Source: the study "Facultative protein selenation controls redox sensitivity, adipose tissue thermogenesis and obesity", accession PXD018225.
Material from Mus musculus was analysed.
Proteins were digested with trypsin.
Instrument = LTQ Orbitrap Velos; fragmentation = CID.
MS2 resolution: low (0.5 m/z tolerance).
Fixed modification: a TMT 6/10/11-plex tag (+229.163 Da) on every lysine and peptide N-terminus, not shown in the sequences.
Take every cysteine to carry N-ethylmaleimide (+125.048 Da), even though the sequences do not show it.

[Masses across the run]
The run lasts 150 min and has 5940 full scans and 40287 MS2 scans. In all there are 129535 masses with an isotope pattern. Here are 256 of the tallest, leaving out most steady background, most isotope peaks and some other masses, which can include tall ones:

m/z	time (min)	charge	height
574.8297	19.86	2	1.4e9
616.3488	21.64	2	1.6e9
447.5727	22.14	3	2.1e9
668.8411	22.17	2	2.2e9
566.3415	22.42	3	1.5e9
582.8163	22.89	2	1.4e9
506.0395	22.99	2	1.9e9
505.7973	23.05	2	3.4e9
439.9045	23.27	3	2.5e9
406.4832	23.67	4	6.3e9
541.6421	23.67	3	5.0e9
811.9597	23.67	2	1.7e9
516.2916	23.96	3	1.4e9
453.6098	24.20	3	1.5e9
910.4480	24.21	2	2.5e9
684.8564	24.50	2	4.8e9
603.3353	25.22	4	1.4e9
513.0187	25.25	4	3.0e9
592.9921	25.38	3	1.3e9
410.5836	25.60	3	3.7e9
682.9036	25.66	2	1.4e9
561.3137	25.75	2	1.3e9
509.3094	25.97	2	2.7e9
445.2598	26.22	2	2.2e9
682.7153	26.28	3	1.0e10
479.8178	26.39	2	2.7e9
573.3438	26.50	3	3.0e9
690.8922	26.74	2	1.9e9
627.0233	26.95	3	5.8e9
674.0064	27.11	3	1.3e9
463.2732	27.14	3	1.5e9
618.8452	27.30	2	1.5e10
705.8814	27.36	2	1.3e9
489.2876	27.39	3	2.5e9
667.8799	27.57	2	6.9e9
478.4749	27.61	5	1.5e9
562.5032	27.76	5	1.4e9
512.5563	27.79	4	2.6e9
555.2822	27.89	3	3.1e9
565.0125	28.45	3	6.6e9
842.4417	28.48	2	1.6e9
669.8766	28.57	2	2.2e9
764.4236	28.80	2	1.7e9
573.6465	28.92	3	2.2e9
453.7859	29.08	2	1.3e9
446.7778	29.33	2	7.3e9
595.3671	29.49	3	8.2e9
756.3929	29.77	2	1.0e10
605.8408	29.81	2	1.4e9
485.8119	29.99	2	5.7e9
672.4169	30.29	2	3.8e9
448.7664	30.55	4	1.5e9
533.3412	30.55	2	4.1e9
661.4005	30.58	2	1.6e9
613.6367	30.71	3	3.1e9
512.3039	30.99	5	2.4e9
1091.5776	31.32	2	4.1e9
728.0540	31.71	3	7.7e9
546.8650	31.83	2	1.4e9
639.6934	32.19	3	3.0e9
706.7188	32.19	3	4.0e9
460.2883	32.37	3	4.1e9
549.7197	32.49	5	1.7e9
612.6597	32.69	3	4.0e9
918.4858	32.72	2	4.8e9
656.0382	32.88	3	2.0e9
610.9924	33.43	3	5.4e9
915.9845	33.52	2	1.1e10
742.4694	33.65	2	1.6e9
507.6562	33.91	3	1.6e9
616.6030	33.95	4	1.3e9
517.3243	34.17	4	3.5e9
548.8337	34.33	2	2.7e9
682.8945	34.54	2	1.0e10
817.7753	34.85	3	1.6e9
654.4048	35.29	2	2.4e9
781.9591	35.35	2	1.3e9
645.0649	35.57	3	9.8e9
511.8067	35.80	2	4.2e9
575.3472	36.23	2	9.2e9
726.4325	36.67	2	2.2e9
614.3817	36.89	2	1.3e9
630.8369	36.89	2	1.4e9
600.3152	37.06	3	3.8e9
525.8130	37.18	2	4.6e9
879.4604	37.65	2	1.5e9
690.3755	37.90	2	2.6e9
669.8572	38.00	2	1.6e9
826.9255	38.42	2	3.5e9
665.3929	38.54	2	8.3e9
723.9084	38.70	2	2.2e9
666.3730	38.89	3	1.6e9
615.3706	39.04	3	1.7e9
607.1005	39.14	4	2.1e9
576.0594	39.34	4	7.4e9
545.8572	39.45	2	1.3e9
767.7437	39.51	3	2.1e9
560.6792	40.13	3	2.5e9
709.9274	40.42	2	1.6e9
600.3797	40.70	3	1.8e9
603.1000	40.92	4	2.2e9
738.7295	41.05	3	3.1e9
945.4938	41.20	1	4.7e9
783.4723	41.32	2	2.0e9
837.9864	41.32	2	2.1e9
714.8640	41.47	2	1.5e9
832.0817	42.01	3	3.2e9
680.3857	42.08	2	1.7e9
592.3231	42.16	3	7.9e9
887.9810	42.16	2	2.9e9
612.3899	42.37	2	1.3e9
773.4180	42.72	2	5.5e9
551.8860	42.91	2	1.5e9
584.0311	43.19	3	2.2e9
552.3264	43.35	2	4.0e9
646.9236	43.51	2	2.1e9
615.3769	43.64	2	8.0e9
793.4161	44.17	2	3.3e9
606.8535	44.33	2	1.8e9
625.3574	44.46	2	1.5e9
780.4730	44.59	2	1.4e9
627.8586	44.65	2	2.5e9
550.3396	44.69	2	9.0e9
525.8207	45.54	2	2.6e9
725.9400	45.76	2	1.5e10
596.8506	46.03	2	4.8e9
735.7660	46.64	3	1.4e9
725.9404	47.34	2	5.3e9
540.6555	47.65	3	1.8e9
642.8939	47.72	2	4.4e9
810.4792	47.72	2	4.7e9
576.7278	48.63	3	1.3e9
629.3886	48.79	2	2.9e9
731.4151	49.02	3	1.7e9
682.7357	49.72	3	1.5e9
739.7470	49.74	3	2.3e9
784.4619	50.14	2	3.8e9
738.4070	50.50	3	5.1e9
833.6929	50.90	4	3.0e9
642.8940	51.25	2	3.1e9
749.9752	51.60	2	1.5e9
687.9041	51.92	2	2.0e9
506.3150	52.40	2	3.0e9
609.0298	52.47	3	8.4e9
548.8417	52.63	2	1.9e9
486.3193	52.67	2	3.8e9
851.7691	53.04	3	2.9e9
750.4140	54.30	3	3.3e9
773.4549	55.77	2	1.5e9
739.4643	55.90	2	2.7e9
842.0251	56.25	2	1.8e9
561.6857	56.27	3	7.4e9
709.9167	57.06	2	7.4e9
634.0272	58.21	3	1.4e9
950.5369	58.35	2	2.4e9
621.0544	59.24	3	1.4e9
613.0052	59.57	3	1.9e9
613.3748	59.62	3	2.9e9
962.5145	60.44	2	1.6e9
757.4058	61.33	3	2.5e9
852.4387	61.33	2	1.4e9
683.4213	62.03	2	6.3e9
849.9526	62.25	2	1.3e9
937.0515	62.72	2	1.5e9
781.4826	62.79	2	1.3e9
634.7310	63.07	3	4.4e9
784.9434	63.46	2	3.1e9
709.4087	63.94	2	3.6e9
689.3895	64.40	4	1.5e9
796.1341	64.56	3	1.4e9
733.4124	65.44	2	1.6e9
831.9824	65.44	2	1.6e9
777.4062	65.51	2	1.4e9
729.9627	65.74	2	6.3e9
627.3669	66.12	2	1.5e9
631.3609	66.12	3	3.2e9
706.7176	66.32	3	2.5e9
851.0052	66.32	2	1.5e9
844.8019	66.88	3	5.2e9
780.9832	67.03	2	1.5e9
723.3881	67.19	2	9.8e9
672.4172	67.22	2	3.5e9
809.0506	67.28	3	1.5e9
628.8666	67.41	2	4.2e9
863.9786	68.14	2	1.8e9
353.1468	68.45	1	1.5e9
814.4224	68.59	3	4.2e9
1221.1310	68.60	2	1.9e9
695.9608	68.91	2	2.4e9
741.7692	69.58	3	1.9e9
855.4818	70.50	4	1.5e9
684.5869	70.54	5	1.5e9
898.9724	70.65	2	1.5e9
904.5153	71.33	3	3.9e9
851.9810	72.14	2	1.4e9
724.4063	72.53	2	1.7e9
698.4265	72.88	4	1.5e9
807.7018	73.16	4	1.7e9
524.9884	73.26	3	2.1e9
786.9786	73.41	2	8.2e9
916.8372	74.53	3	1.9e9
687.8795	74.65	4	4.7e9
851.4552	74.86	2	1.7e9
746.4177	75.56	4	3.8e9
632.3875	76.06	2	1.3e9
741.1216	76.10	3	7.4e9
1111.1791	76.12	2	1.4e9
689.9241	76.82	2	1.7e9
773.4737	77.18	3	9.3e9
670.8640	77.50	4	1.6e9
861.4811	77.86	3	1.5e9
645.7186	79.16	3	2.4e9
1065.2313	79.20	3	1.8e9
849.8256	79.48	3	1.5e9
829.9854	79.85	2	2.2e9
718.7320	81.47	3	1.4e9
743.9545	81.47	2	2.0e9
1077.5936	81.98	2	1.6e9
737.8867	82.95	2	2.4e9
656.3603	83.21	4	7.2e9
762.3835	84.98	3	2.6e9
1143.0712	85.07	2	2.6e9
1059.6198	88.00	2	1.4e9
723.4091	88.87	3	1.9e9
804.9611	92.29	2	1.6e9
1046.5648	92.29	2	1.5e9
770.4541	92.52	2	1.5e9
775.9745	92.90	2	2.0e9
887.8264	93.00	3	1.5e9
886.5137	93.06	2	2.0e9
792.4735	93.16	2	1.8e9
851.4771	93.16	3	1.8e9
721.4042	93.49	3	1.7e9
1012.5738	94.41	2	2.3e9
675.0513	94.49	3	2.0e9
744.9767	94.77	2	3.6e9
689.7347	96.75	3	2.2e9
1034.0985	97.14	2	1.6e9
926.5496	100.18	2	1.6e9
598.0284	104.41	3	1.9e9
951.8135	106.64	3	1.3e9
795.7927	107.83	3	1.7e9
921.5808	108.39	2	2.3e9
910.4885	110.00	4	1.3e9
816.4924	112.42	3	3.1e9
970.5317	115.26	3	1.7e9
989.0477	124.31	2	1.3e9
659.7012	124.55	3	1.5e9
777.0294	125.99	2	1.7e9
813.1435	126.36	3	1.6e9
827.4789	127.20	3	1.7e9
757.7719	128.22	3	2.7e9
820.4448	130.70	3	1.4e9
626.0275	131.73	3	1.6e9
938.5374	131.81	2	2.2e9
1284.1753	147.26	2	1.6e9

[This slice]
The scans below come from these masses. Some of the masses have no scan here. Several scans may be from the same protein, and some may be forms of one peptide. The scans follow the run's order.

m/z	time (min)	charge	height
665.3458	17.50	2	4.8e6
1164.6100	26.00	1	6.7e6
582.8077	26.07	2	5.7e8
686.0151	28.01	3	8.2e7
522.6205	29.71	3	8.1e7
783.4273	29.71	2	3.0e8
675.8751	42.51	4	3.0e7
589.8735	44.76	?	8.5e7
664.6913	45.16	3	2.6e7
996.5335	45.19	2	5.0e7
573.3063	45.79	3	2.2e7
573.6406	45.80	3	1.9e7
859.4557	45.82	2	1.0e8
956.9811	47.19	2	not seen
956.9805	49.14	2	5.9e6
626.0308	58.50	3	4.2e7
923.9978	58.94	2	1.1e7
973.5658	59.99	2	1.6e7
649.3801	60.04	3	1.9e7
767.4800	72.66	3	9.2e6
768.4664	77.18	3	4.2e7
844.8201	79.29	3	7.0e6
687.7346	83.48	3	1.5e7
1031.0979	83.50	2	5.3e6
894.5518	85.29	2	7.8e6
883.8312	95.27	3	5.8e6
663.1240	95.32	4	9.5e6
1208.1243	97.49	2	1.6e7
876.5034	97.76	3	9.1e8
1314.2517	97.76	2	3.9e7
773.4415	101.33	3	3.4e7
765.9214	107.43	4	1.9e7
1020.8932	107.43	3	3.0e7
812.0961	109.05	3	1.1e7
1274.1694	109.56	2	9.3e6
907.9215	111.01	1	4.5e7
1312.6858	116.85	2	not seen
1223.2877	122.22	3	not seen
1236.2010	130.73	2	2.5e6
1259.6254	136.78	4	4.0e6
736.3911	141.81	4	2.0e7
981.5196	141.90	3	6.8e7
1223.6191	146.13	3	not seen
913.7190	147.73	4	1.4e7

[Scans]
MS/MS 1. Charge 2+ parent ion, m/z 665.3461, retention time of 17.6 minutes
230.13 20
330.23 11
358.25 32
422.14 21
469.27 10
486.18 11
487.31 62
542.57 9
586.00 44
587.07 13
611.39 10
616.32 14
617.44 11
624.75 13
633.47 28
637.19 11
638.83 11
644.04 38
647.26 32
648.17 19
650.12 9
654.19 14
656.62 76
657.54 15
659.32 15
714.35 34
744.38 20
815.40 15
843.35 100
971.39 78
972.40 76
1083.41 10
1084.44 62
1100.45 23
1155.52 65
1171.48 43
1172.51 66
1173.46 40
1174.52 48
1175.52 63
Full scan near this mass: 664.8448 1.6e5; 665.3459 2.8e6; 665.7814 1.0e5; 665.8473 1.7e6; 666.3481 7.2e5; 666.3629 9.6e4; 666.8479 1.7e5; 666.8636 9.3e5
Plausible peptides: {"QCQEQIAR": "99%"}
From: Mitochondrial potassium channel ATP-binding subunit (Abcb8, Q9CXJ4)
Peak identities: 330.23 is a1, 358.25 is b1, 469.27 is y4-H2O, 487.31 is y4, 616.32 is y5, 656.62 is precursor-H2O++, 714.35 is b3, 744.38 is y6, 843.35 is b4, 971.39 is b5, 972.40 is y7, 1084.44 is b6, 1155.52 is b7

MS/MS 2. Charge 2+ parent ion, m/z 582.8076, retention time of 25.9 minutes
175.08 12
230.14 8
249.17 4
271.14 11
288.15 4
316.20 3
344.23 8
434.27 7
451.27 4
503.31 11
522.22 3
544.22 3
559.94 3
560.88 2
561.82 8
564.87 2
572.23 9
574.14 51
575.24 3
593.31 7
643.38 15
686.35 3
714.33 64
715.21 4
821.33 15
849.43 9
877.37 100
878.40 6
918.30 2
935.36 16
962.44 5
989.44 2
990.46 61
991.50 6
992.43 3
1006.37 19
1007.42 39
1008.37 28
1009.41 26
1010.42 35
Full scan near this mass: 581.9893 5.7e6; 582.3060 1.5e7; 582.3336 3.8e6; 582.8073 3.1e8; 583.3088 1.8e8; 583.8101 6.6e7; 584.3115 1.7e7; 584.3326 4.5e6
Plausible peptides: {"NCAAYLR": "99%"}
From: Myosin-9 (Myh9, Q8VDD5)
Peak identities: 175.08 is y1, 271.14 is y2-NH3, 288.15 is y2, 316.20 is a1, 344.23 is b1, 434.27 is y3-NH3, 451.27 is y3, 522.22 is y4, 544.22 is a2, 572.23 is b2, 574.14 is precursor-H2O++, 593.31 is y5, 643.38 is b3, 686.35 is a4, 714.33 is b4, 715.21 is b4 13C, 821.33 is y6, 849.43 is a5, 877.37 is b5, 878.40 is b5 13C, 962.44 is a6, 990.46 is b6, 991.50 is b6 13C

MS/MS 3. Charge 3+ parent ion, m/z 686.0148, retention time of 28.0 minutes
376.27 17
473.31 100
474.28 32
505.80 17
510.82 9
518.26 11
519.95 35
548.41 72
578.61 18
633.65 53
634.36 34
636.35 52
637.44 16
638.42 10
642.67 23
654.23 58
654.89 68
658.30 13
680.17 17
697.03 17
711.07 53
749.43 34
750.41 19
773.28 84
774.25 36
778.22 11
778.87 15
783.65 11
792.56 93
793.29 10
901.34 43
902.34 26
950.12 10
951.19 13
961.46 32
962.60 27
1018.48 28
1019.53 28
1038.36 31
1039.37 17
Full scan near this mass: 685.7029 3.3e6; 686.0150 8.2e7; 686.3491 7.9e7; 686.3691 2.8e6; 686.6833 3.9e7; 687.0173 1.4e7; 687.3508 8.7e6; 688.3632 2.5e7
Plausible peptides: {"EACDQHGPDIYPK": "99%"}
From: Oxygen-dependent coproporphyrinogen-III oxidase, mitochondrial (Cpox, P36552)
Peak identities: 376.27 is y1, 473.31 is y2, 474.28 is y2 13C, 510.82 is b6-H2O++, 519.95 is b6++, 548.41 is b7++, 578.61 is y8++, 636.35 is y3, 637.44 is y3 13C, 642.67 is y9++, 654.23 is b9++, 658.30 is b3, 680.17 is precursor-H2O+++, 711.07 is b10++, 749.43 is y4, 750.41 is y4 13C, 773.28 is b4, 774.25 is b4 13C, 792.56 is b11++, 901.34 is b5, 902.34 is b5 13C, 961.46 is y6, 1018.48 is y7, 1038.36 is b6, 1039.37 is b6 13C

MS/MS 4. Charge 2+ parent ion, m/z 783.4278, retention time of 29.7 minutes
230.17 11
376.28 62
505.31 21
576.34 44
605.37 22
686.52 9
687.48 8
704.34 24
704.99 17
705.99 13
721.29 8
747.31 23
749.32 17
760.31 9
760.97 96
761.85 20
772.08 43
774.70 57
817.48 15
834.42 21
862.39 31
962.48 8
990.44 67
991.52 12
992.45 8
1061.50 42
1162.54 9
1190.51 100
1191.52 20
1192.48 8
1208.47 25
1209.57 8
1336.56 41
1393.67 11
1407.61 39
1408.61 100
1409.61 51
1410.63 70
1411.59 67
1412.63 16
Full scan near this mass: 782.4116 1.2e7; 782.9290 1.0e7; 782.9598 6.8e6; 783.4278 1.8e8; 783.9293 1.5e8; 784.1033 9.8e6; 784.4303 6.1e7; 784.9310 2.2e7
Plausible peptides: {"CQYLQAEK": "99%"}
From: Myosin-9 (Myh9, Q8VDD5)
Peak identities: 376.28 is y1, 505.31 is y2, 576.34 is y3, 704.34 is y4, 721.29 is a3, 749.32 is b3, 774.70 is precursor-H2O++, 817.48 is y5, 834.42 is a4, 862.39 is b4, 962.48 is y6-H2O or a5, 990.44 is b5, 991.52 is b5 13C, 1061.50 is b6, 1162.54 is a7, 1190.51 is b7, 1191.52 is b7 13C

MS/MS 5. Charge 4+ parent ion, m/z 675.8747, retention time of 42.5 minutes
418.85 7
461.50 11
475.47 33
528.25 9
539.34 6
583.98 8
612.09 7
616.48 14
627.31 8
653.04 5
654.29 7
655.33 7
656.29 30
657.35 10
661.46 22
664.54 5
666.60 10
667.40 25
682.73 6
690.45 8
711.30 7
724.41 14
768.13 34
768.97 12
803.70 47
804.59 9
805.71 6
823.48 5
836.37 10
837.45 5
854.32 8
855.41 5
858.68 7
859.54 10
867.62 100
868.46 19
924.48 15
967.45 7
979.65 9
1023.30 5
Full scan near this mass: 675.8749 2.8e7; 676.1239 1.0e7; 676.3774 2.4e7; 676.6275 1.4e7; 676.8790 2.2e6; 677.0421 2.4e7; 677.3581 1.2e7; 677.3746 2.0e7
Plausible peptides: {"APEEPTIQANVVGIHVDRQELR": "90%"}
From: Cell surface glycoprotein MUC18 (Mcam, Q8R2Y2)
Peak identities: 528.25 is y4-NH3, 612.09 is y10++, 616.48 is y16+++, 656.29 is b4, 657.35 is b4 13C, 661.46 is y11++, 690.45 is b11++, 768.13 is y13++, 803.70 is y14++, 836.37 is b6-H2O, 837.45 is b6-H2O 13C, 854.32 is b6, 855.41 is b6 13C, 867.62 is y15++, 924.48 is y16++, 967.45 is b7, 1023.30 is y18++

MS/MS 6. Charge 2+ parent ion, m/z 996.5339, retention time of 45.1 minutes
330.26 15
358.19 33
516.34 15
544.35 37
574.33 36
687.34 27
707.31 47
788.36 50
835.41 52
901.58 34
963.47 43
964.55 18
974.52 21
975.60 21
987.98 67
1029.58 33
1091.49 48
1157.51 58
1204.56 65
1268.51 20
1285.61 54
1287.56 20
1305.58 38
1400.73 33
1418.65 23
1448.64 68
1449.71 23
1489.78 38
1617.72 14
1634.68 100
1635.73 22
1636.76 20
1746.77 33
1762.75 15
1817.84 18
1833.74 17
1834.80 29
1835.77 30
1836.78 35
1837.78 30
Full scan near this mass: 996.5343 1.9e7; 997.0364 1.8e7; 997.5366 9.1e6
Plausible peptides: {"QWYQQQLTLAQEAR": "99%"}
From: Golgin A3 (Golga3, E9QP99)
Peak identities: 330.26 is a1, 358.19 is b1, 516.34 is a2, 544.35 is b2, 574.33 is y5, 687.34 is y6, 707.31 is b3, 788.36 is y7, 835.41 is b4, 901.58 is y8, 963.47 is b5, 964.55 is b5 13C, 1029.58 is y9, 1091.49 is b6, 1157.51 is y10, 1204.56 is b7, 1268.51 is y11-NH3, 1285.61 is y11, 1287.56 is b8-H2O, 1305.58 is b8, 1400.73 is b9-H2O, 1418.65 is b9, 1448.64 is y12, 1449.71 is y12 13C, 1489.78 is b10, 1617.72 is b11 or y13-NH3, 1634.68 is y13, 1635.73 is y13 13C, 1746.77 is b12, 1817.84 is b13

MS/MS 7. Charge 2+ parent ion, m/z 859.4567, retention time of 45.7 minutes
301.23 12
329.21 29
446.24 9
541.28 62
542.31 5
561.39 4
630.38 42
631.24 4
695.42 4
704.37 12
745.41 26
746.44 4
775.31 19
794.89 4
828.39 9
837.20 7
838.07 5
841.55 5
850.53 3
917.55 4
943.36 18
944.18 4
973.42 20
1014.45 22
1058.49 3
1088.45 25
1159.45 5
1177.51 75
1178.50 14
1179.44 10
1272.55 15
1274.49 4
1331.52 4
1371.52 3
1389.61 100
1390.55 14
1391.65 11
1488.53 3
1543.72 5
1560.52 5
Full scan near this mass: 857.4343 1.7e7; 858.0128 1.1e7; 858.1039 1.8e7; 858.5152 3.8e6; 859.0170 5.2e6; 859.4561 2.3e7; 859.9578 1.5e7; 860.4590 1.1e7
Plausible peptides: {"VPDYPGDDGSVLVR": "99%"}
From: Prostaglandin G/H synthase 1 (Ptgs1, P22437)
Peak identities: 301.23 is a1, 329.21 is b1, 541.28 is b3, 542.31 is b3 13C, 630.38 is y6, 631.24 is y6 13C, 695.42 is y13++, 704.37 is b4, 745.41 is y7, 746.44 is y7 13C, 850.53 is precursor-H2O++, 917.55 is y9, 973.42 is b7, 1014.45 is y10, 1088.45 is b8, 1159.45 is y11-H2O, 1177.51 is y11, 1178.50 is y11 13C, 1274.49 is y12-H2O, 1331.52 is b11, 1371.52 is y13-H2O, 1389.61 is y13, 1390.55 is y13 13C, 1543.72 is b13

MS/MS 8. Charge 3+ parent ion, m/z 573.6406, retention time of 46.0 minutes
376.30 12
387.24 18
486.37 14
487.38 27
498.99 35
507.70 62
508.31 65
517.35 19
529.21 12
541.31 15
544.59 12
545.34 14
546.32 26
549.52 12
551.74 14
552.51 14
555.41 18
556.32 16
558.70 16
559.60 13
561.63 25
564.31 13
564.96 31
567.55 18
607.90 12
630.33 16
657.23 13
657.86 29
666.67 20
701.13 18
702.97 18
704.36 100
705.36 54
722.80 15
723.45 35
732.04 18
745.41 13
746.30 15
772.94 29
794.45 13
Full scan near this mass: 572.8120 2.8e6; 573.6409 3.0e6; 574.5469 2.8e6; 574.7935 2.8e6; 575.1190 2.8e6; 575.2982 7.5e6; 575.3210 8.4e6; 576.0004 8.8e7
Plausible peptides: {"VPDYPGDDGSVLVR isolated at M+1": "90%"}
From: Prostaglandin G/H synthase 1 (Ptgs1, P22437)
Peak identities: 387.24 is y3, 486.37 is y4, 487.38 is b7++, 507.70 is y10++, 541.31 is b3, 567.55 is precursor-H2O+++, 630.33 is y6, 704.36 is b4, 705.36 is b4 13C, 722.80 is b12++, 745.41 is y7

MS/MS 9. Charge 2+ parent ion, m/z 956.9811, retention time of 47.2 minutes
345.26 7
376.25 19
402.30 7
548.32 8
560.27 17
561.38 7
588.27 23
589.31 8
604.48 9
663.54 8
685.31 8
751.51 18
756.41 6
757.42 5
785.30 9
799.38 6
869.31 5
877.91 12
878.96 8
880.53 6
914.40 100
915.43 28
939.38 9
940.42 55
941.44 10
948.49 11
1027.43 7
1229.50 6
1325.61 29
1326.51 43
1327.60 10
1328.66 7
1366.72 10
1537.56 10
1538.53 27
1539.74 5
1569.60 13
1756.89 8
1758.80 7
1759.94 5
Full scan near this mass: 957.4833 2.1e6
Plausible peptides: {"DGWPAMCIHGDK": "99%"}
From: Probable ATP-dependent RNA helicase DDX17 (Ddx17, Q501J6)
Peak identities: 345.26 is b1, 376.25 is y1, 402.30 is b2, 548.32 is y3, 560.27 is a3, 588.27 is b3, 589.31 is b3 13C, 663.54 is y9++, 685.31 is y4 or b4, 785.30 is y11++, 869.31 is b6-H2O, 1325.61 is y9, 1537.56 is b11

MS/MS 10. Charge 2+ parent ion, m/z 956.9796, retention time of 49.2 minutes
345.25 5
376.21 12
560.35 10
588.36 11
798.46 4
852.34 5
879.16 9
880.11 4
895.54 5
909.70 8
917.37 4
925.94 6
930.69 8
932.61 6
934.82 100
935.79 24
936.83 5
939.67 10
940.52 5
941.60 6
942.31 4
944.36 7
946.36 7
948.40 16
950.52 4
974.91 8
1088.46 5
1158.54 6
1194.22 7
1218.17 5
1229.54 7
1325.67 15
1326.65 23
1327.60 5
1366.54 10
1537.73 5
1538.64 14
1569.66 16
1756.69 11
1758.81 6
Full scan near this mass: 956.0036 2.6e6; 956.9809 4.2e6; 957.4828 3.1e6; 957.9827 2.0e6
Same precursor as scan 9, but 2 min later. Shared peaks include that scan's b1, b3, b11, y1 and y9.
Plausible peptides: {"DGWPAMCIHGDK": "90%"}
From: Probable ATP-dependent RNA helicase DDX17 (Ddx17, Q501J6)
Peak identities: 345.25 is b1, 376.21 is y1, 560.35 is a3, 588.36 is b3, 798.46 is y5, 1325.67 is y9, 1537.73 is b11

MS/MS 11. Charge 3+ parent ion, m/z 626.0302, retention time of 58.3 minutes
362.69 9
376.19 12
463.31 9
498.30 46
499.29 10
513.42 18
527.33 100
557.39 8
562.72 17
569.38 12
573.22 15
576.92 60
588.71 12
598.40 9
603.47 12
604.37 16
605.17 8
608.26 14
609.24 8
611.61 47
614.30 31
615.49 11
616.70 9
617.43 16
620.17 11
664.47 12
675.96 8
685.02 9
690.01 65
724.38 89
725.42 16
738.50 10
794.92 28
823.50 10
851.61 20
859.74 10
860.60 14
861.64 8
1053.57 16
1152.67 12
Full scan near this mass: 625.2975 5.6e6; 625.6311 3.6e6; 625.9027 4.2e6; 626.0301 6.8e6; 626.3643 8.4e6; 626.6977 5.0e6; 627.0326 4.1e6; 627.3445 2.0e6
Plausible peptides: {"RPCTIQVPEPILR": "99%"}
From: ATP-dependent RNA helicase DHX30 (Dhx30, Q99PU8)
Peak identities: 362.69 is y6++, 463.31 is b5++, 498.30 is y4, 499.29 is y4 13C, 527.33 is b6++, 576.92 is b7++, 620.17 is precursor-H2O+++, 690.01 is b9++, 724.38 is y6, 725.42 is y6 13C, 738.50 is b10++, 794.92 is b11++, 823.50 is y7, 851.61 is b12++, 1053.57 is b6, 1152.67 is b7

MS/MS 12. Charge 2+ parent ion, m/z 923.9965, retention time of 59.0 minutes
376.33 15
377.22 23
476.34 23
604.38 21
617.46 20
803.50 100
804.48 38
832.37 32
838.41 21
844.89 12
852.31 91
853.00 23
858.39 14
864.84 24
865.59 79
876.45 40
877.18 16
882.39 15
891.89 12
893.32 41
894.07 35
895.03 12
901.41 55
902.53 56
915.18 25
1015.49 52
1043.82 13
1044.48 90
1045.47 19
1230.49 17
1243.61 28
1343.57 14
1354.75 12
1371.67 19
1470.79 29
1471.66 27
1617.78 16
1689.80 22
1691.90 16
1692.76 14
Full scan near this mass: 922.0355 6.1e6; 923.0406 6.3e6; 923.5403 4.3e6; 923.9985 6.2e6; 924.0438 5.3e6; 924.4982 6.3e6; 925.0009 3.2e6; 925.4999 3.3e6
Plausible peptides: {"FVQCPDGELQK": "99%"}
From: RuvB-like 2 (Ruvbl2, Q9WTM5)
Peak identities: 376.33 is y1, 377.22 is b1, 476.34 is b2, 604.38 is b3, 617.46 is y3, 803.50 is y5, 804.48 is y5 13C, 832.37 is b4, 915.18 is precursor-H2O++, 1015.49 is y7, 1044.48 is b6, 1045.47 is b6 13C, 1230.49 is b8, 1243.61 is y8, 1343.57 is b9, 1371.67 is y9, 1470.79 is y10

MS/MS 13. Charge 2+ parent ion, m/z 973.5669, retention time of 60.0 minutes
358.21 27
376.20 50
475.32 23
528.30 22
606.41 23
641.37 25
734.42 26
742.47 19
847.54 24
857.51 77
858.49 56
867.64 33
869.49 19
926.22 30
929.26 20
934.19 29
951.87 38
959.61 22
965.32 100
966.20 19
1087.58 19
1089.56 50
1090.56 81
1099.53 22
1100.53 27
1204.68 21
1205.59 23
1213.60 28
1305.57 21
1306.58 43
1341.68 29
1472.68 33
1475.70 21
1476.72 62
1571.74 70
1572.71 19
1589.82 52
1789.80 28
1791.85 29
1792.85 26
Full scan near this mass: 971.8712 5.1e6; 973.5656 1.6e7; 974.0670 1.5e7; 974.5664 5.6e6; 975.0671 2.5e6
Plausible peptides: {"QLGLTDNQIQMVK": "99%"}
From: Tumor necrosis factor receptor superfamily member 10B (Tnfrsf10b, Q9QZM4)
Peak identities: 358.21 is b1, 376.20 is y1, 475.32 is y2, 528.30 is b3, 606.41 is y3, 641.37 is b4, 734.42 is y4, 742.47 is b5, 847.54 is y5, 857.51 is b6, 1089.56 is y7, 1099.53 is b8, 1204.68 is y8, 1305.57 is y9, 1475.70 is y11

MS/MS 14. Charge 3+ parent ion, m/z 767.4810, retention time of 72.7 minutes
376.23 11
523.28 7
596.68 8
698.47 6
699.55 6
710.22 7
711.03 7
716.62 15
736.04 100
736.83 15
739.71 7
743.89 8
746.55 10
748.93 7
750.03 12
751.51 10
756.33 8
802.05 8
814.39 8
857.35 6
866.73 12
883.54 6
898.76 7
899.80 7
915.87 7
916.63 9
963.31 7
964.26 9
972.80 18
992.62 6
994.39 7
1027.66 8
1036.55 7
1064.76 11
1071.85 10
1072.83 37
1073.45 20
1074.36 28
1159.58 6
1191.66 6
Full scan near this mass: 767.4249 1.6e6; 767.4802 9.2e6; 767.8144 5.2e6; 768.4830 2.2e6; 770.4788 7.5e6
Plausible peptides: {"QLVQALQVSLEKEK": "90%"}
From: Golgin A3 (Golga3, E9QP99)
Peak identities: 376.23 is y1, 596.68 is y6++, 698.47 is b4, 710.22 is y8++, 711.03 is b11-H2O++, 751.51 is b5-H2O, 802.05 is y10++, 898.76 is b12++, 915.87 is y12++, 992.62 is b7-H2O, 1191.66 is y6

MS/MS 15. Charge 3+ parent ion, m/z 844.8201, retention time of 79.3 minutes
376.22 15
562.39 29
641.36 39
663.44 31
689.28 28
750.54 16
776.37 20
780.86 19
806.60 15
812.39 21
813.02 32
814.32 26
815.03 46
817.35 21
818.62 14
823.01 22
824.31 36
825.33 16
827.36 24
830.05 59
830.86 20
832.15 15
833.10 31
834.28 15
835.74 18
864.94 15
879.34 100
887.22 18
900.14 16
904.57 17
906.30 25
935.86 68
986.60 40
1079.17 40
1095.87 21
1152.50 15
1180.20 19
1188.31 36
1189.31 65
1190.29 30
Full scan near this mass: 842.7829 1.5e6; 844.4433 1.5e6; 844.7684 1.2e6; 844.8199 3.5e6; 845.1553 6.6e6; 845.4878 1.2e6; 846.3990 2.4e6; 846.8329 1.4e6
Plausible peptides: {"FGLKPYTSFQELTGEK": "99%"}
From: Prostaglandin G/H synthase 1 (Ptgs1, P22437)
Peak identities: 376.22 is y1, 562.39 is y3, 663.44 is y4, 750.54 is b9++, 776.37 is y5, 879.34 is b11++, 904.57 is b4, 935.86 is b12++

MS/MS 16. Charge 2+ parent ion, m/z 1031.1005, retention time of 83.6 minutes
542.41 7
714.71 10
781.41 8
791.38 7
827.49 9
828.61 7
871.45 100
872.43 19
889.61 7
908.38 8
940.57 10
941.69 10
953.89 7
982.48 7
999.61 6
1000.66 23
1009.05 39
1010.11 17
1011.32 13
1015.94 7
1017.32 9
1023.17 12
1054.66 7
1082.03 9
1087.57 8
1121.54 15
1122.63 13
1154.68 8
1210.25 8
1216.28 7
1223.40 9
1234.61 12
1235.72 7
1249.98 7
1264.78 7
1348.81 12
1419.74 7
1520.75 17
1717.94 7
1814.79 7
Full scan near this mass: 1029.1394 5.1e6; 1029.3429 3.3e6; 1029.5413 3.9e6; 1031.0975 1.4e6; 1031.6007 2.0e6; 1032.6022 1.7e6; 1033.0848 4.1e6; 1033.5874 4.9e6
Plausible peptides: {"QAITALLNVQSGMEK": "90%"}
From: Son of sevenless homolog 1 (Sos1, Q62245)
Peak identities: 542.41 is b3, 827.49 is b6, 908.38 is y6, 940.57 is b7, 1054.66 is b8, 1121.54 is y8, 1122.63 is y8 13C, 1234.61 is y9, 1235.72 is y9 13C, 1264.78 is b10-NH3

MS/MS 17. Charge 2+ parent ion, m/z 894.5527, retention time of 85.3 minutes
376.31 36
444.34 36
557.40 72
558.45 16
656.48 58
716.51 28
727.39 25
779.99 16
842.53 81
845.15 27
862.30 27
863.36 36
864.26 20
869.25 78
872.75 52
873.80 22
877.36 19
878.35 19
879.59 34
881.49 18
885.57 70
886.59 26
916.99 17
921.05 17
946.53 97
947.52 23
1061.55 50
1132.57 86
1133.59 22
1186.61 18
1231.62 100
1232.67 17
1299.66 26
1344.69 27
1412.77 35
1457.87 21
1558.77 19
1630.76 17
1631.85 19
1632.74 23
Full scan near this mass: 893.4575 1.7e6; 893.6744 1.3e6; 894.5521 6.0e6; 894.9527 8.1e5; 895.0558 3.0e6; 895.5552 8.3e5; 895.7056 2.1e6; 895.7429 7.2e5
Plausible peptides: {"IVIGDASETALLK": "50%", "anything else": "50%"}
From: Potassium-transporting ATPase alpha chain 1 (Atp4a, Q64436), if the peptide is right
Peak identities: 376.31 is y1, 727.39 is b5, 1061.55 is y8, 1186.61 is b10, 1299.66 is b11, 1412.77 is b12

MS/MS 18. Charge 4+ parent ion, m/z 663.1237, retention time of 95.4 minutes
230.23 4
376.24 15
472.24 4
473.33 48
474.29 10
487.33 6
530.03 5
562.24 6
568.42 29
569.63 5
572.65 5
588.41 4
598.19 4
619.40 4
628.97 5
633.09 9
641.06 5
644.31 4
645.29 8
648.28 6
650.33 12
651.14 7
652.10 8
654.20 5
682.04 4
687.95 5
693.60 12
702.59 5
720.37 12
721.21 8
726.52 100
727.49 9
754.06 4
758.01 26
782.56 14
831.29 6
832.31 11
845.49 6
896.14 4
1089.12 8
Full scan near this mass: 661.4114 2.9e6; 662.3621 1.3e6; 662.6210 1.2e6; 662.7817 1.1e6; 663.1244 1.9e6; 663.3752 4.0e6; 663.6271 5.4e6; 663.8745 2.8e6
Plausible peptides: {"RPFTQNLGLEELGIELDPK + a sodium ion in place of a proton (+21.982 Da) (site open)": "90%"}
From: Dihydrolipoyl dehydrogenase, mitochondrial (Dld, O08749)
Peak identities: 376.24 is y1, 473.33 is y2, 474.29 is y2 13C, 487.33 is b6++, 568.42 is y8++, 588.41 is y3, 628.97 is b9++, 633.09 is y9++, 693.60 is b10++, 754.06 is y11++, 758.01 is b11++, 782.56 is y12++, 896.14 is y14++, 1089.12 is b17++

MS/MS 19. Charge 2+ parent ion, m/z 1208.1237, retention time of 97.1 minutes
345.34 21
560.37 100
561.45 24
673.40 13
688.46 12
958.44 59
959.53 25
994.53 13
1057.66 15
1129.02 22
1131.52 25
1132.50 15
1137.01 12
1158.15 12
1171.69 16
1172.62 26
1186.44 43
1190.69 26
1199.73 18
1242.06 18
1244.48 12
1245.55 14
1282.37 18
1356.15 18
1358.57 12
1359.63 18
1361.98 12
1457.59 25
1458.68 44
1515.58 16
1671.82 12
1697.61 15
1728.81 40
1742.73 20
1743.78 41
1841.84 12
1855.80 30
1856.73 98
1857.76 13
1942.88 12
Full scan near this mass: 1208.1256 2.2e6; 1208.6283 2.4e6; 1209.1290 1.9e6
Plausible peptides: {"N(deam)ETLGGTCLNVGCIPSK": "50%", "NETLGGTCLN(deam)VGCIPSK": "10%", "anything else": "40%"}
From: Dihydrolipoyl dehydrogenase, mitochondrial (Dld, O08749), if the peptide is right
Peak identities for the first candidate: 345.34 is b1, 560.37 is y3, 561.45 is y3 13C, 673.40 is y4, 688.46 is b4, 958.44 is y6, 959.53 is y6 13C, 1057.66 is y7, 1131.52 is b8, 1132.50 is b8 13C, 1171.69 is y8, 1244.48 is b9, 1358.57 is b10, 1457.59 is b11, 1742.73 is b13, 1855.80 is b14

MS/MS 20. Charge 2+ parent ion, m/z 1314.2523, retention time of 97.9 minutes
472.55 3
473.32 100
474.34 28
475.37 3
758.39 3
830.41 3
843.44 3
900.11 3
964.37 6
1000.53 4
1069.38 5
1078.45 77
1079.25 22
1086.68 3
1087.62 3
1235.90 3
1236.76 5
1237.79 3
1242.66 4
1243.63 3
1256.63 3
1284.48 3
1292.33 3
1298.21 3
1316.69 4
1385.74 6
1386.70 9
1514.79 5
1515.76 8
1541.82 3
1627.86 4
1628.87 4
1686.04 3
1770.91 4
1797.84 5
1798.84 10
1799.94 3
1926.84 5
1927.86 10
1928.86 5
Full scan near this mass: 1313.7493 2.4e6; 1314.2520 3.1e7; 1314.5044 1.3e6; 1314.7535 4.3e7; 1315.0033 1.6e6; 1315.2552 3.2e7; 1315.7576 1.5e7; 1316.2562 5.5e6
Plausible peptides: {"RPFTQNLGLEELGIELDPK": "99%"}
From: Dihydrolipoyl dehydrogenase, mitochondrial (Dld, O08749)
Peak identities: 473.32 is y2, 474.34 is y2 13C, 830.41 is y5, 1000.53 is y7, 1078.45 is b17++, 1086.68 is b7, 1242.66 is y9, 1243.63 is y9 13C, 1256.63 is b9, 1385.74 is b10, 1514.79 is b11, 1541.82 is y12, 1627.86 is b12, 1628.87 is b12 13C, 1797.84 is b14

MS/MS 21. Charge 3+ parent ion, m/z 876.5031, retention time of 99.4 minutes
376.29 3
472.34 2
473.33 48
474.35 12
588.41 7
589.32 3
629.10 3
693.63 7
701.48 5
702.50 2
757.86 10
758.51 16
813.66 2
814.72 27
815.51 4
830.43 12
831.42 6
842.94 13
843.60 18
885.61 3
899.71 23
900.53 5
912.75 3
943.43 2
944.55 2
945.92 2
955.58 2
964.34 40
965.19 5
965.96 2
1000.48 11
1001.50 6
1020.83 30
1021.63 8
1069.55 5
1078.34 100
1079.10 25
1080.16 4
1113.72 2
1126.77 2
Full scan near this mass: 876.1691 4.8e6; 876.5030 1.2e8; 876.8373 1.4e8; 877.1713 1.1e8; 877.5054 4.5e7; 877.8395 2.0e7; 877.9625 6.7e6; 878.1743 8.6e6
The same neutral mass as scan 20, in a different charge state, but 2 min later. The peaks in common include that scan's b17++, y2, y5 and y7.
Plausible peptides: {"RPFTQNLGLEELGIELDPK": "99%"}
From: Dihydrolipoyl dehydrogenase, mitochondrial (Dld, O08749)
Peak identities: 376.29 is y1, 473.33 is y2, 474.35 is y2 13C, 588.41 is y3, 589.32 is y3 13C, 629.10 is b9++, 693.63 is b10++, 701.48 is y4, 702.50 is y4 13C, 757.86 is b11++, 814.72 is b12++, 830.43 is y5, 831.42 is y5 13C, 842.94 is b13++, 899.71 is b14++, 943.43 is y6, 944.55 is y6 13C, 964.34 is b15++, 1000.48 is y7, 1001.50 is y7 13C, 1020.83 is b16++, 1078.34 is b17++, 1113.72 is y8

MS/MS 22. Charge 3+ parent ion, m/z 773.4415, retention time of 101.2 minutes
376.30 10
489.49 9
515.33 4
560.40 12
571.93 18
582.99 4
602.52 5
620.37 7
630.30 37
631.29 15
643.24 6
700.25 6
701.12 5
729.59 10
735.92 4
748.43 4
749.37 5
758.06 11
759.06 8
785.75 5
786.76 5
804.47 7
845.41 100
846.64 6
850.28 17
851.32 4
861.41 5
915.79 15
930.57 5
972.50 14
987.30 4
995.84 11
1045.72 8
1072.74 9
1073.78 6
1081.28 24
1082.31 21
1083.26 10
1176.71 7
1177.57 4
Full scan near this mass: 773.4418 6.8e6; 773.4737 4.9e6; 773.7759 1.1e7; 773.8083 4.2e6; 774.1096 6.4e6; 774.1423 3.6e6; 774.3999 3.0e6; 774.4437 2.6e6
Plausible peptides: {"VGEDLRQDMLALQMIK": "99%"}
From: Phosphatidylinositol 4-phosphate 3-kinase C2 domain-containing subunit alpha (Pik3c2a, Q61194)
Peak identities: 376.30 is y1, 489.49 is y2, 515.33 is b3, 571.93 is b8++, 620.37 is y3, 630.30 is b4, 631.29 is b4 13C, 729.59 is b11++, 748.43 is y4, 845.41 is y12++, 850.28 is b13++, 861.41 is y5, 915.79 is b14++, 972.50 is b15++, 995.84 is y15++, 1045.72 is y7, 1176.71 is y8, 1177.57 is y8 13C

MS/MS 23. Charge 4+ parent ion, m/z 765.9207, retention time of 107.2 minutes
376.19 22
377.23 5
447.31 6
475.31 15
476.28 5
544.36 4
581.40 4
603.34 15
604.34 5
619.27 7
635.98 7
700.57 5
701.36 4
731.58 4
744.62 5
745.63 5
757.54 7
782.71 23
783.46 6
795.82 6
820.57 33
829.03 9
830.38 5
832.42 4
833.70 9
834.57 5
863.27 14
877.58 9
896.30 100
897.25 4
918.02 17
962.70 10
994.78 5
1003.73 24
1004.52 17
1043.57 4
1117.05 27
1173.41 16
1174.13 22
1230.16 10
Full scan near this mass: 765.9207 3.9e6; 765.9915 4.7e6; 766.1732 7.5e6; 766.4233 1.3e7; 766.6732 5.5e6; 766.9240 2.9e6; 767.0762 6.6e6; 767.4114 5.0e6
Plausible peptides: {"IDISPAPENPHYCLTPELLQVK": "90%"}
From: Dedicator of cytokinesis protein 7 (Dock7, Q8R1A4)
Peak identities: 376.19 is y1, 377.23 is y1 13C, 475.31 is y2, 476.28 is y2 13C, 603.34 is y3, 604.34 is y3 13C, 782.71 is b12++, 896.30 is b13++, 1003.73 is b15++, 1173.41 is b18++

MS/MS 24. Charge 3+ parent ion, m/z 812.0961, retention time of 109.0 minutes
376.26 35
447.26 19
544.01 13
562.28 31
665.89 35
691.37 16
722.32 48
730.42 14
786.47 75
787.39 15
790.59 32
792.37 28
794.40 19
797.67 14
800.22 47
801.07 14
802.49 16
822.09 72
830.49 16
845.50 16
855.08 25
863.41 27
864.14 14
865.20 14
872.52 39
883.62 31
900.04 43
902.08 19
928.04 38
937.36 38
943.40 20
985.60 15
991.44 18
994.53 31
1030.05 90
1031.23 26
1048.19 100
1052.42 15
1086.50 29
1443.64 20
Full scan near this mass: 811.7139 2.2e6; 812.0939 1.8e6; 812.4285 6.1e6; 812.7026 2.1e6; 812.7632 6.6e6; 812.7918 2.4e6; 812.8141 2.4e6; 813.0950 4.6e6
Plausible peptides: {"TQLEELE(me)DELQATEDAK": "75%", "TQLEELEDE(me)LQATEDAK": "10%", "anything else": "15%"}
From: Myosin-9 (Myh9, Q8VDD5) (or a close relative)
Peak identities for the first candidate: 376.26 is y1, 447.26 is y2, 544.01 is y8-H2O++ or b7++, 562.28 is y3, 665.89 is b9++, 691.37 is y4, 722.32 is b10++, 786.47 is b11++, 792.37 is y5, 794.40 is y12-NH3++ or y12-H2O++, 822.09 is b12++, 830.49 is b5, 863.41 is y6, 872.52 is b13++, 928.04 is b14-H2O++, 937.36 is b14++, 943.40 is b6, 985.60 is b15-H2O++, 991.44 is y7, 994.53 is b15++, 1030.05 is b16++, 1052.42 is y16++, 1086.50 is b7, 1443.64 is b10

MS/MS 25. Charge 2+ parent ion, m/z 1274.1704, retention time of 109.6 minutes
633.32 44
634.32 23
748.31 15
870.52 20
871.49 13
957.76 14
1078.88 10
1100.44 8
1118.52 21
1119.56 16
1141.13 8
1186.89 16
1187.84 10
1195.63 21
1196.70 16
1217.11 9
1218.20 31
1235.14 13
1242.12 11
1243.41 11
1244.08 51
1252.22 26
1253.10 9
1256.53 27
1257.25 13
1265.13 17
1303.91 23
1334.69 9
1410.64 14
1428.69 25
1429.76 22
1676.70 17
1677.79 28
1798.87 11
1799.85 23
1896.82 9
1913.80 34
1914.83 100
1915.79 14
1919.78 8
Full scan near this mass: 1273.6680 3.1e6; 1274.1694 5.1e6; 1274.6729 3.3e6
Plausible peptides: {"IRELETQISELQEDLESER isolated at M+1": "90%"}
From: Myosin-9 (Myh9, Q8VDD5)
Peak identities: 633.32 is y5, 634.32 is y5 13C, 748.31 is y6, 870.52 is b5, 871.49 is b5 13C, 957.76 is b14++, 1100.44 is y9-H2O, 1118.52 is y9, 1119.56 is y9 13C, 1195.63 is b8-NH3, 1196.70 is b8-NH3 13C, 1334.69 is y11, 1428.69 is b10, 1429.76 is b10 13C, 1676.70 is y14, 1798.87 is b13, 1913.80 is b14

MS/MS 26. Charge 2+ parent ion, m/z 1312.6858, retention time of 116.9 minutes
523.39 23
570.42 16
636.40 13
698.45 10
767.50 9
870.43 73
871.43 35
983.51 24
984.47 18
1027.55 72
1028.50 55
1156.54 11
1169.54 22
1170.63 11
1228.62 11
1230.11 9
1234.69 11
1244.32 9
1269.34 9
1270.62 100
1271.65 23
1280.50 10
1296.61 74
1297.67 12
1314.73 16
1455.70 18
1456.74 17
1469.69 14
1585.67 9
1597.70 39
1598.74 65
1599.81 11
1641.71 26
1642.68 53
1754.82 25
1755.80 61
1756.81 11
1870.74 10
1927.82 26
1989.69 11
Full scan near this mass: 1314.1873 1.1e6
Plausible peptides: {"VLQQGDIGECAEPYMIFK": "99%"}
From: Dedicator of cytokinesis protein 7 (Dock7, Q8R1A4)
Peak identities: 523.39 is y2, 570.42 is b3, 636.40 is y3, 698.45 is b4, 767.50 is y4, 870.43 is b6, 871.43 is b6 13C, 983.51 is b7, 984.47 is b7 13C, 1027.55 is y6, 1028.50 is y6 13C, 1156.54 is y7, 1169.54 is b9, 1170.63 is b9 13C, 1455.70 is y9, 1456.74 is y9 13C, 1597.70 is b12, 1641.71 is y11, 1754.82 is y12

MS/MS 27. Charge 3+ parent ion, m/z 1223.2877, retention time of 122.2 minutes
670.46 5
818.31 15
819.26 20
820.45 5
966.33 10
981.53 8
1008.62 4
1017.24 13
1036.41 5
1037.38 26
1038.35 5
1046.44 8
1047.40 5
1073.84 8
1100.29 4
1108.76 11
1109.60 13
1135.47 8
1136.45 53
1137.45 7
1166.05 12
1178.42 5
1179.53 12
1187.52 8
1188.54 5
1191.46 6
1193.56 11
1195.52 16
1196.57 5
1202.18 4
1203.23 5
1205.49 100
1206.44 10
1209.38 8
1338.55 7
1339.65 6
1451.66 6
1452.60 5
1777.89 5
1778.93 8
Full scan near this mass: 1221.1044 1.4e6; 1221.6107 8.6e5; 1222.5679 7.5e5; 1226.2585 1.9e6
Plausible peptides: {"VLGAHILGPGAGEM(ox)VNEAALALEYGASCEDIAR": "90%"}
From: Dihydrolipoyl dehydrogenase, mitochondrial (Dld, O08749)
Peak identities: 818.31 is y14++, 981.53 is b18++, 1017.24 is b19++, 1046.44 is y9, 1047.40 is y9 13C, 1073.84 is b20++, 1100.29 is b21-H2O++, 1166.05 is b22++, 1191.46 is y10-H2O, 1209.38 is y10, 1338.55 is y11, 1451.66 is y12, 1452.60 is y12 13C, 1777.89 is y16

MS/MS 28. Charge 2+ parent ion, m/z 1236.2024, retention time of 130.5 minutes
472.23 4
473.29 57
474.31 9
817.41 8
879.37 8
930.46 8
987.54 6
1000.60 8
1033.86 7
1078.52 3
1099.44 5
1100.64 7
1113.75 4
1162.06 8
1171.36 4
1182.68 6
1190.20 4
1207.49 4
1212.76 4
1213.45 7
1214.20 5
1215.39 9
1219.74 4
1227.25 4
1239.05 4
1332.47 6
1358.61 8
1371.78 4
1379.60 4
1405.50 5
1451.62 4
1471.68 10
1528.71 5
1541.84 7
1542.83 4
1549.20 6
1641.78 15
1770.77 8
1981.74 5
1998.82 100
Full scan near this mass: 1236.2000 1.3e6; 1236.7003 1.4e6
Against scan 21, this peptide measures about 156.10 Da lighter. The peaks in common include that scan's y2, y7 and y8.
Plausible peptides: {"PFTQNLGLEELGIELDPK": "99%"}
From: Dihydrolipoyl dehydrogenase, mitochondrial (Dld, O08749)
Peak identities: 473.29 is y2, 817.41 is b5, 930.46 is b6, 987.54 is b7, 1000.60 is y7, 1100.64 is b8, 1113.75 is y8, 1212.76 is b9-NH3, 1227.25 is precursor-H2O++, 1358.61 is b10, 1371.78 is y10, 1471.68 is b11, 1528.71 is b12, 1541.84 is y12, 1542.83 is y12 13C, 1641.78 is b13, 1770.77 is b14, 1998.82 is b16

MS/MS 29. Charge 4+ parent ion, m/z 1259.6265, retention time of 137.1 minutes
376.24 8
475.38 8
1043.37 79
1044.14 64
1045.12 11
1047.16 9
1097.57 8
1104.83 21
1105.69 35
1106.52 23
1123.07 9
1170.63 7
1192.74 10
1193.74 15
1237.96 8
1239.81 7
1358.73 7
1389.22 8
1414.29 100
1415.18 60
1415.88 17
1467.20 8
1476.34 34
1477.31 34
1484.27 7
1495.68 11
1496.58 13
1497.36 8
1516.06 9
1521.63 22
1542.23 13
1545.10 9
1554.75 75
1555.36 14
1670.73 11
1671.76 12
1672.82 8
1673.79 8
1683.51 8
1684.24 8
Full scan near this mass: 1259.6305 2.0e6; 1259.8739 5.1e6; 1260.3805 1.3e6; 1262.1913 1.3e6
Plausible peptides: {"QFSENIYEAFLVGKPSDCTLPSAQCNEYSEEEELVK isolated at M+1": "45%", "QFSENIYEAFLVGKPSDCTLPSAQCN(deam)EYSEEEELVK": "5%", "anything else": "50%"}
From: ATP-dependent RNA helicase DHX30 (Dhx30, Q99PU8), if the peptide is right
Peak identities for the first candidate: 376.24 is y1, 475.38 is y2, 1043.37 is b14++, 1104.83 is y7 or y16++, 1192.74 is b17++, 1554.75 is b11-NH3, 1670.73 is b12, 1671.76 is b12 13C

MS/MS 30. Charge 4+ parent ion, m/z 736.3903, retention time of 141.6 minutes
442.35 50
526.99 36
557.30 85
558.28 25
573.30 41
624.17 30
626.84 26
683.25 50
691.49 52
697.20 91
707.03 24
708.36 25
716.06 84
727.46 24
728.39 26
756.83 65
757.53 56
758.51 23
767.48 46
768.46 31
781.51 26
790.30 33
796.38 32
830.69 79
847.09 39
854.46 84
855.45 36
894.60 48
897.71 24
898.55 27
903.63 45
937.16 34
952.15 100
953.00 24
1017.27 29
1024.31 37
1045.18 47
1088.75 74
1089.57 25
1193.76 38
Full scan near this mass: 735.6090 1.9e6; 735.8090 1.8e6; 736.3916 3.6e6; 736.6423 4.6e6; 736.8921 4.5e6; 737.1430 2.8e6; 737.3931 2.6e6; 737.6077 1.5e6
Plausible peptides: {"IVPEGEWDQFMESLREPLPATLR": "99%"}
From: RNA cytosine C(5)-methyltransferase NSUN2 (Nsun2, Q1HFZ0)
Peak identities: 442.35 is b2, 526.99 is y9++, 557.30 is y5, 558.28 is y5 13C, 626.84 is y11++, 691.49 is y12++, 697.20 is y17+++, 756.83 is y13++, 767.48 is y7, 781.51 is b11++, 830.69 is y14++, 854.46 is b6, 855.45 is b6 13C, 894.60 is y15++, 937.16 is b14-H2O++, 952.15 is y16++, 1024.31 is b15++, 1045.18 is y17++, 1088.75 is b16++, 1193.76 is b18++

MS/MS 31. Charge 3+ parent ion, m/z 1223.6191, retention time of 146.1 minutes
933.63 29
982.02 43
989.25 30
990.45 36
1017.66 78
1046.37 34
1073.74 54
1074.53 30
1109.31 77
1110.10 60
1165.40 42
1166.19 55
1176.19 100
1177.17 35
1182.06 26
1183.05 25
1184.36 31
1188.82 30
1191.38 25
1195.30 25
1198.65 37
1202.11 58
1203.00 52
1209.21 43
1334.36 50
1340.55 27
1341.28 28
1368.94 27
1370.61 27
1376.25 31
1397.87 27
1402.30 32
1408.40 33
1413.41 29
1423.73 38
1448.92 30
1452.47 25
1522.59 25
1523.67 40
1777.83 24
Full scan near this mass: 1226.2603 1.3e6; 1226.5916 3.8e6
Plausible peptides: {"VLGAHILGP(ox)GAGEMVN(deam)EAALALEYGASCEDIAR": "40%", "VLGAHILGPGAGEM(ox)VN(deam)EAALALEYGASCEDIAR": "35%", "anything else": "25%"}
From: Dihydrolipoyl dehydrogenase, mitochondrial (Dld, O08749), if the peptide is right
Peak identities for the first candidate: 933.63 is b7, 982.02 is b18++, 989.25 is y8, 990.45 is b8, 1017.66 is b19++, 1046.37 is y9, 1073.74 is b20++, 1109.31 is b21++, 1166.19 is b22++, 1182.06 is y21-H2O++, 1191.38 is y10-H2O or y21++, 1209.21 is y10, 1340.55 is b25++ or y25++, 1368.94 is y26++, 1376.25 is b26++, 1522.59 is y13, 1777.83 is y16

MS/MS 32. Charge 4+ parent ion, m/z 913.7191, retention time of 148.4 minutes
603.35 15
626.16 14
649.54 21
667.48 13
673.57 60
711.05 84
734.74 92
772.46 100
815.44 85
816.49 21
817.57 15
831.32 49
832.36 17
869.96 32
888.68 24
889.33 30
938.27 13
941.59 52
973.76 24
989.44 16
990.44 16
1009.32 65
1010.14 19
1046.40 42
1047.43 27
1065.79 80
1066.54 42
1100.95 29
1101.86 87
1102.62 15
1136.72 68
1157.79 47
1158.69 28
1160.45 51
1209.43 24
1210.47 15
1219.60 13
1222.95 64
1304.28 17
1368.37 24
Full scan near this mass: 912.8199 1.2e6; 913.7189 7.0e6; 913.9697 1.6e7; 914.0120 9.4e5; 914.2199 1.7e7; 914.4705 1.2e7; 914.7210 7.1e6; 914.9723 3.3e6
Relative to scan 27, the neutral mass is about 15.99 Da lighter. Recurring here: scan 27's y9 and y10. Shifted by that mass, divided by the ion's charge: scan 27's b18++ to 973.76, b19++ to 1009.32, b20++ to 1065.79, b22++ to 1157.79.
Plausible peptides: {"VLGAHILGPGAGEMVNEAALALEYGASCEDIAR": "90%"}
From: Dihydrolipoyl dehydrogenase, mitochondrial (Dld, O08749)
Peak identities: 603.35 is y5, 831.32 is y6, 832.36 is y6 13C, 889.33 is y16++, 938.27 is b17++, 973.76 is b18++, 989.44 is y8, 1009.32 is b19++, 1046.40 is y9, 1047.43 is y9 13C, 1065.79 is b20++, 1100.95 is b21++, 1157.79 is b22++, 1209.43 is y10, 1210.47 is y10 13C

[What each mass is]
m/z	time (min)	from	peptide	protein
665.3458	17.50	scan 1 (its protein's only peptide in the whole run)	QCQEQIAR	Abcb8 (rests on one peptide)
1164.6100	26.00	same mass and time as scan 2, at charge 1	NCAAYLR	Myh9
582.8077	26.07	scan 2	NCAAYLR	Myh9
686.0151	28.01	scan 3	EACDQHGPDIYPK	Cpox
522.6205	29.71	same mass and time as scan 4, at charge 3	CQYLQAEK	Myh9
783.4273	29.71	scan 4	CQYLQAEK	Myh9
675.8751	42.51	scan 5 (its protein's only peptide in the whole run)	APEEPTIQANVVGIHVDRQELR	Mcam (rests on one peptide)
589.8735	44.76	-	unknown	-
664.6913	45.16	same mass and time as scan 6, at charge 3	QWYQQQLTLAQEAR	Golga3
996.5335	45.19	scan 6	QWYQQQLTLAQEAR	Golga3
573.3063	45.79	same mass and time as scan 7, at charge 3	VPDYPGDDGSVLVR	Ptgs1
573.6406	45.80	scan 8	VPDYPGDDGSVLVR isolated at M+1	Ptgs1
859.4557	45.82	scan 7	VPDYPGDDGSVLVR	Ptgs1
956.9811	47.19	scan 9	DGWPAMCIHGDK	Ddx17
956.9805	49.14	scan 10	DGWPAMCIHGDK	Ddx17
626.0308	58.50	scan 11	RPCTIQVPEPILR	Dhx30
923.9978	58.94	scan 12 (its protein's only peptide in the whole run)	FVQCPDGELQK	Ruvbl2 (rests on one peptide)
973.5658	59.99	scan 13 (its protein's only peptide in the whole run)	QLGLTDNQIQMVK	Tnfrsf10b (rests on one peptide)
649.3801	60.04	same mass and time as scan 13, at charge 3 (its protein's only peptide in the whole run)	QLGLTDNQIQMVK	Tnfrsf10b (rests on one peptide)
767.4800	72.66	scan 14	QLVQALQVSLEKEK	Golga3
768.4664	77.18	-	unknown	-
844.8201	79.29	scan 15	FGLKPYTSFQELTGEK	Ptgs1
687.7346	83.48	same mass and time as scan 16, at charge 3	QAITALLNVQSGMEK	Sos1
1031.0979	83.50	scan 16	QAITALLNVQSGMEK	Sos1
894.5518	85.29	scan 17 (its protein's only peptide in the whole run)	IVIGDASETALLK (uncertain)	Atp4a, if the peptide is right (rests on one peptide)
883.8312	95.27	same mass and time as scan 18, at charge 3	RPFTQNLGLEELGIELDPK with a sodium ion in place of a proton (+21.982 Da) (unlocalised)	Dld
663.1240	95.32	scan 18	RPFTQNLGLEELGIELDPK with a sodium ion in place of a proton (+21.982 Da) (unlocalised)	Dld
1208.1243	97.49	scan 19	N(deam)ETLGGTCLNVGCIPSK (uncertain)	Dld, if the peptide is right
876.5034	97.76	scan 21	RPFTQNLGLEELGIELDPK	Dld
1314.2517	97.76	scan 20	RPFTQNLGLEELGIELDPK	Dld
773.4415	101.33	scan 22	VGEDLRQDMLALQMIK	Pik3c2a
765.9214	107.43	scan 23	IDISPAPENPHYCLTPELLQVK	Dock7
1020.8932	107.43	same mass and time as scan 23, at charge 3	IDISPAPENPHYCLTPELLQVK	Dock7
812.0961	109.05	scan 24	TQLEELE(me)DELQATEDAK (site uncertain)	Myh9 (or a close relative)
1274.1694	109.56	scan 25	IRELETQISELQEDLESER isolated at M+1	Myh9
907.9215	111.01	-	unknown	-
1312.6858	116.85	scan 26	VLQQGDIGECAEPYMIFK	Dock7
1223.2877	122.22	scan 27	VLGAHILGPGAGEM(ox)VNEAALALEYGASCEDIAR	Dld
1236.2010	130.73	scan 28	PFTQNLGLEELGIELDPK	Dld
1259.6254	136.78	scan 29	QFSENIYEAFLVGKPSDCTLPSAQCNEYSEEEELVK isolated at M+1 (only a guess)	Dhx30, if the peptide is right
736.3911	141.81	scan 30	IVPEGEWDQFMESLREPLPATLR	Nsun2
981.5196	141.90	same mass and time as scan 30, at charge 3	IVPEGEWDQFMESLREPLPATLR	Nsun2
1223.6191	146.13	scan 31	VLGAHILGP(ox)GAGEMVN(deam)EAALALEYGASCEDIAR (only a guess)	Dld, if the peptide is right
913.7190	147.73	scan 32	VLGAHILGPGAGEMVNEAALALEYGASCEDIAR	Dld

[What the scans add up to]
- Scans 2, 4, 24 and 25: 4 peptides of Myosin-9 (Myh9, Q8VDD5). These scans cover residues 815-821, 931-938, 1106-1124 and 1539-1555 of its 1960 residues. 1 of the peptides could also come from a close relative.
- Scans 6 and 14: 2 peptides of Golgin A3 (Golga3, E9QP99). These scans cover residues 572-585 and 1168-1181 of its 1487 residues.
- Scans 7, 8 and 15: 2 peptides of Prostaglandin G/H synthase 1 (Ptgs1, P22437). These scans cover residues 472-487 and 584-597 of its 602 residues.
- Scans 18, 20, 21, 27, 28 and 32: 3 peptides of Dihydrolipoyl dehydrogenase, mitochondrial (Dld, O08749). These scans cover residues 316-334 and 450-482 of its 509 residues. Scans 19 and 31 may belong here too.
- Scans 23 and 26: 2 peptides of Dedicator of cytokinesis protein 7 (Dock7, Q8R1A4). These scans cover residues 349-366 and 511-532 of its 2130 residues.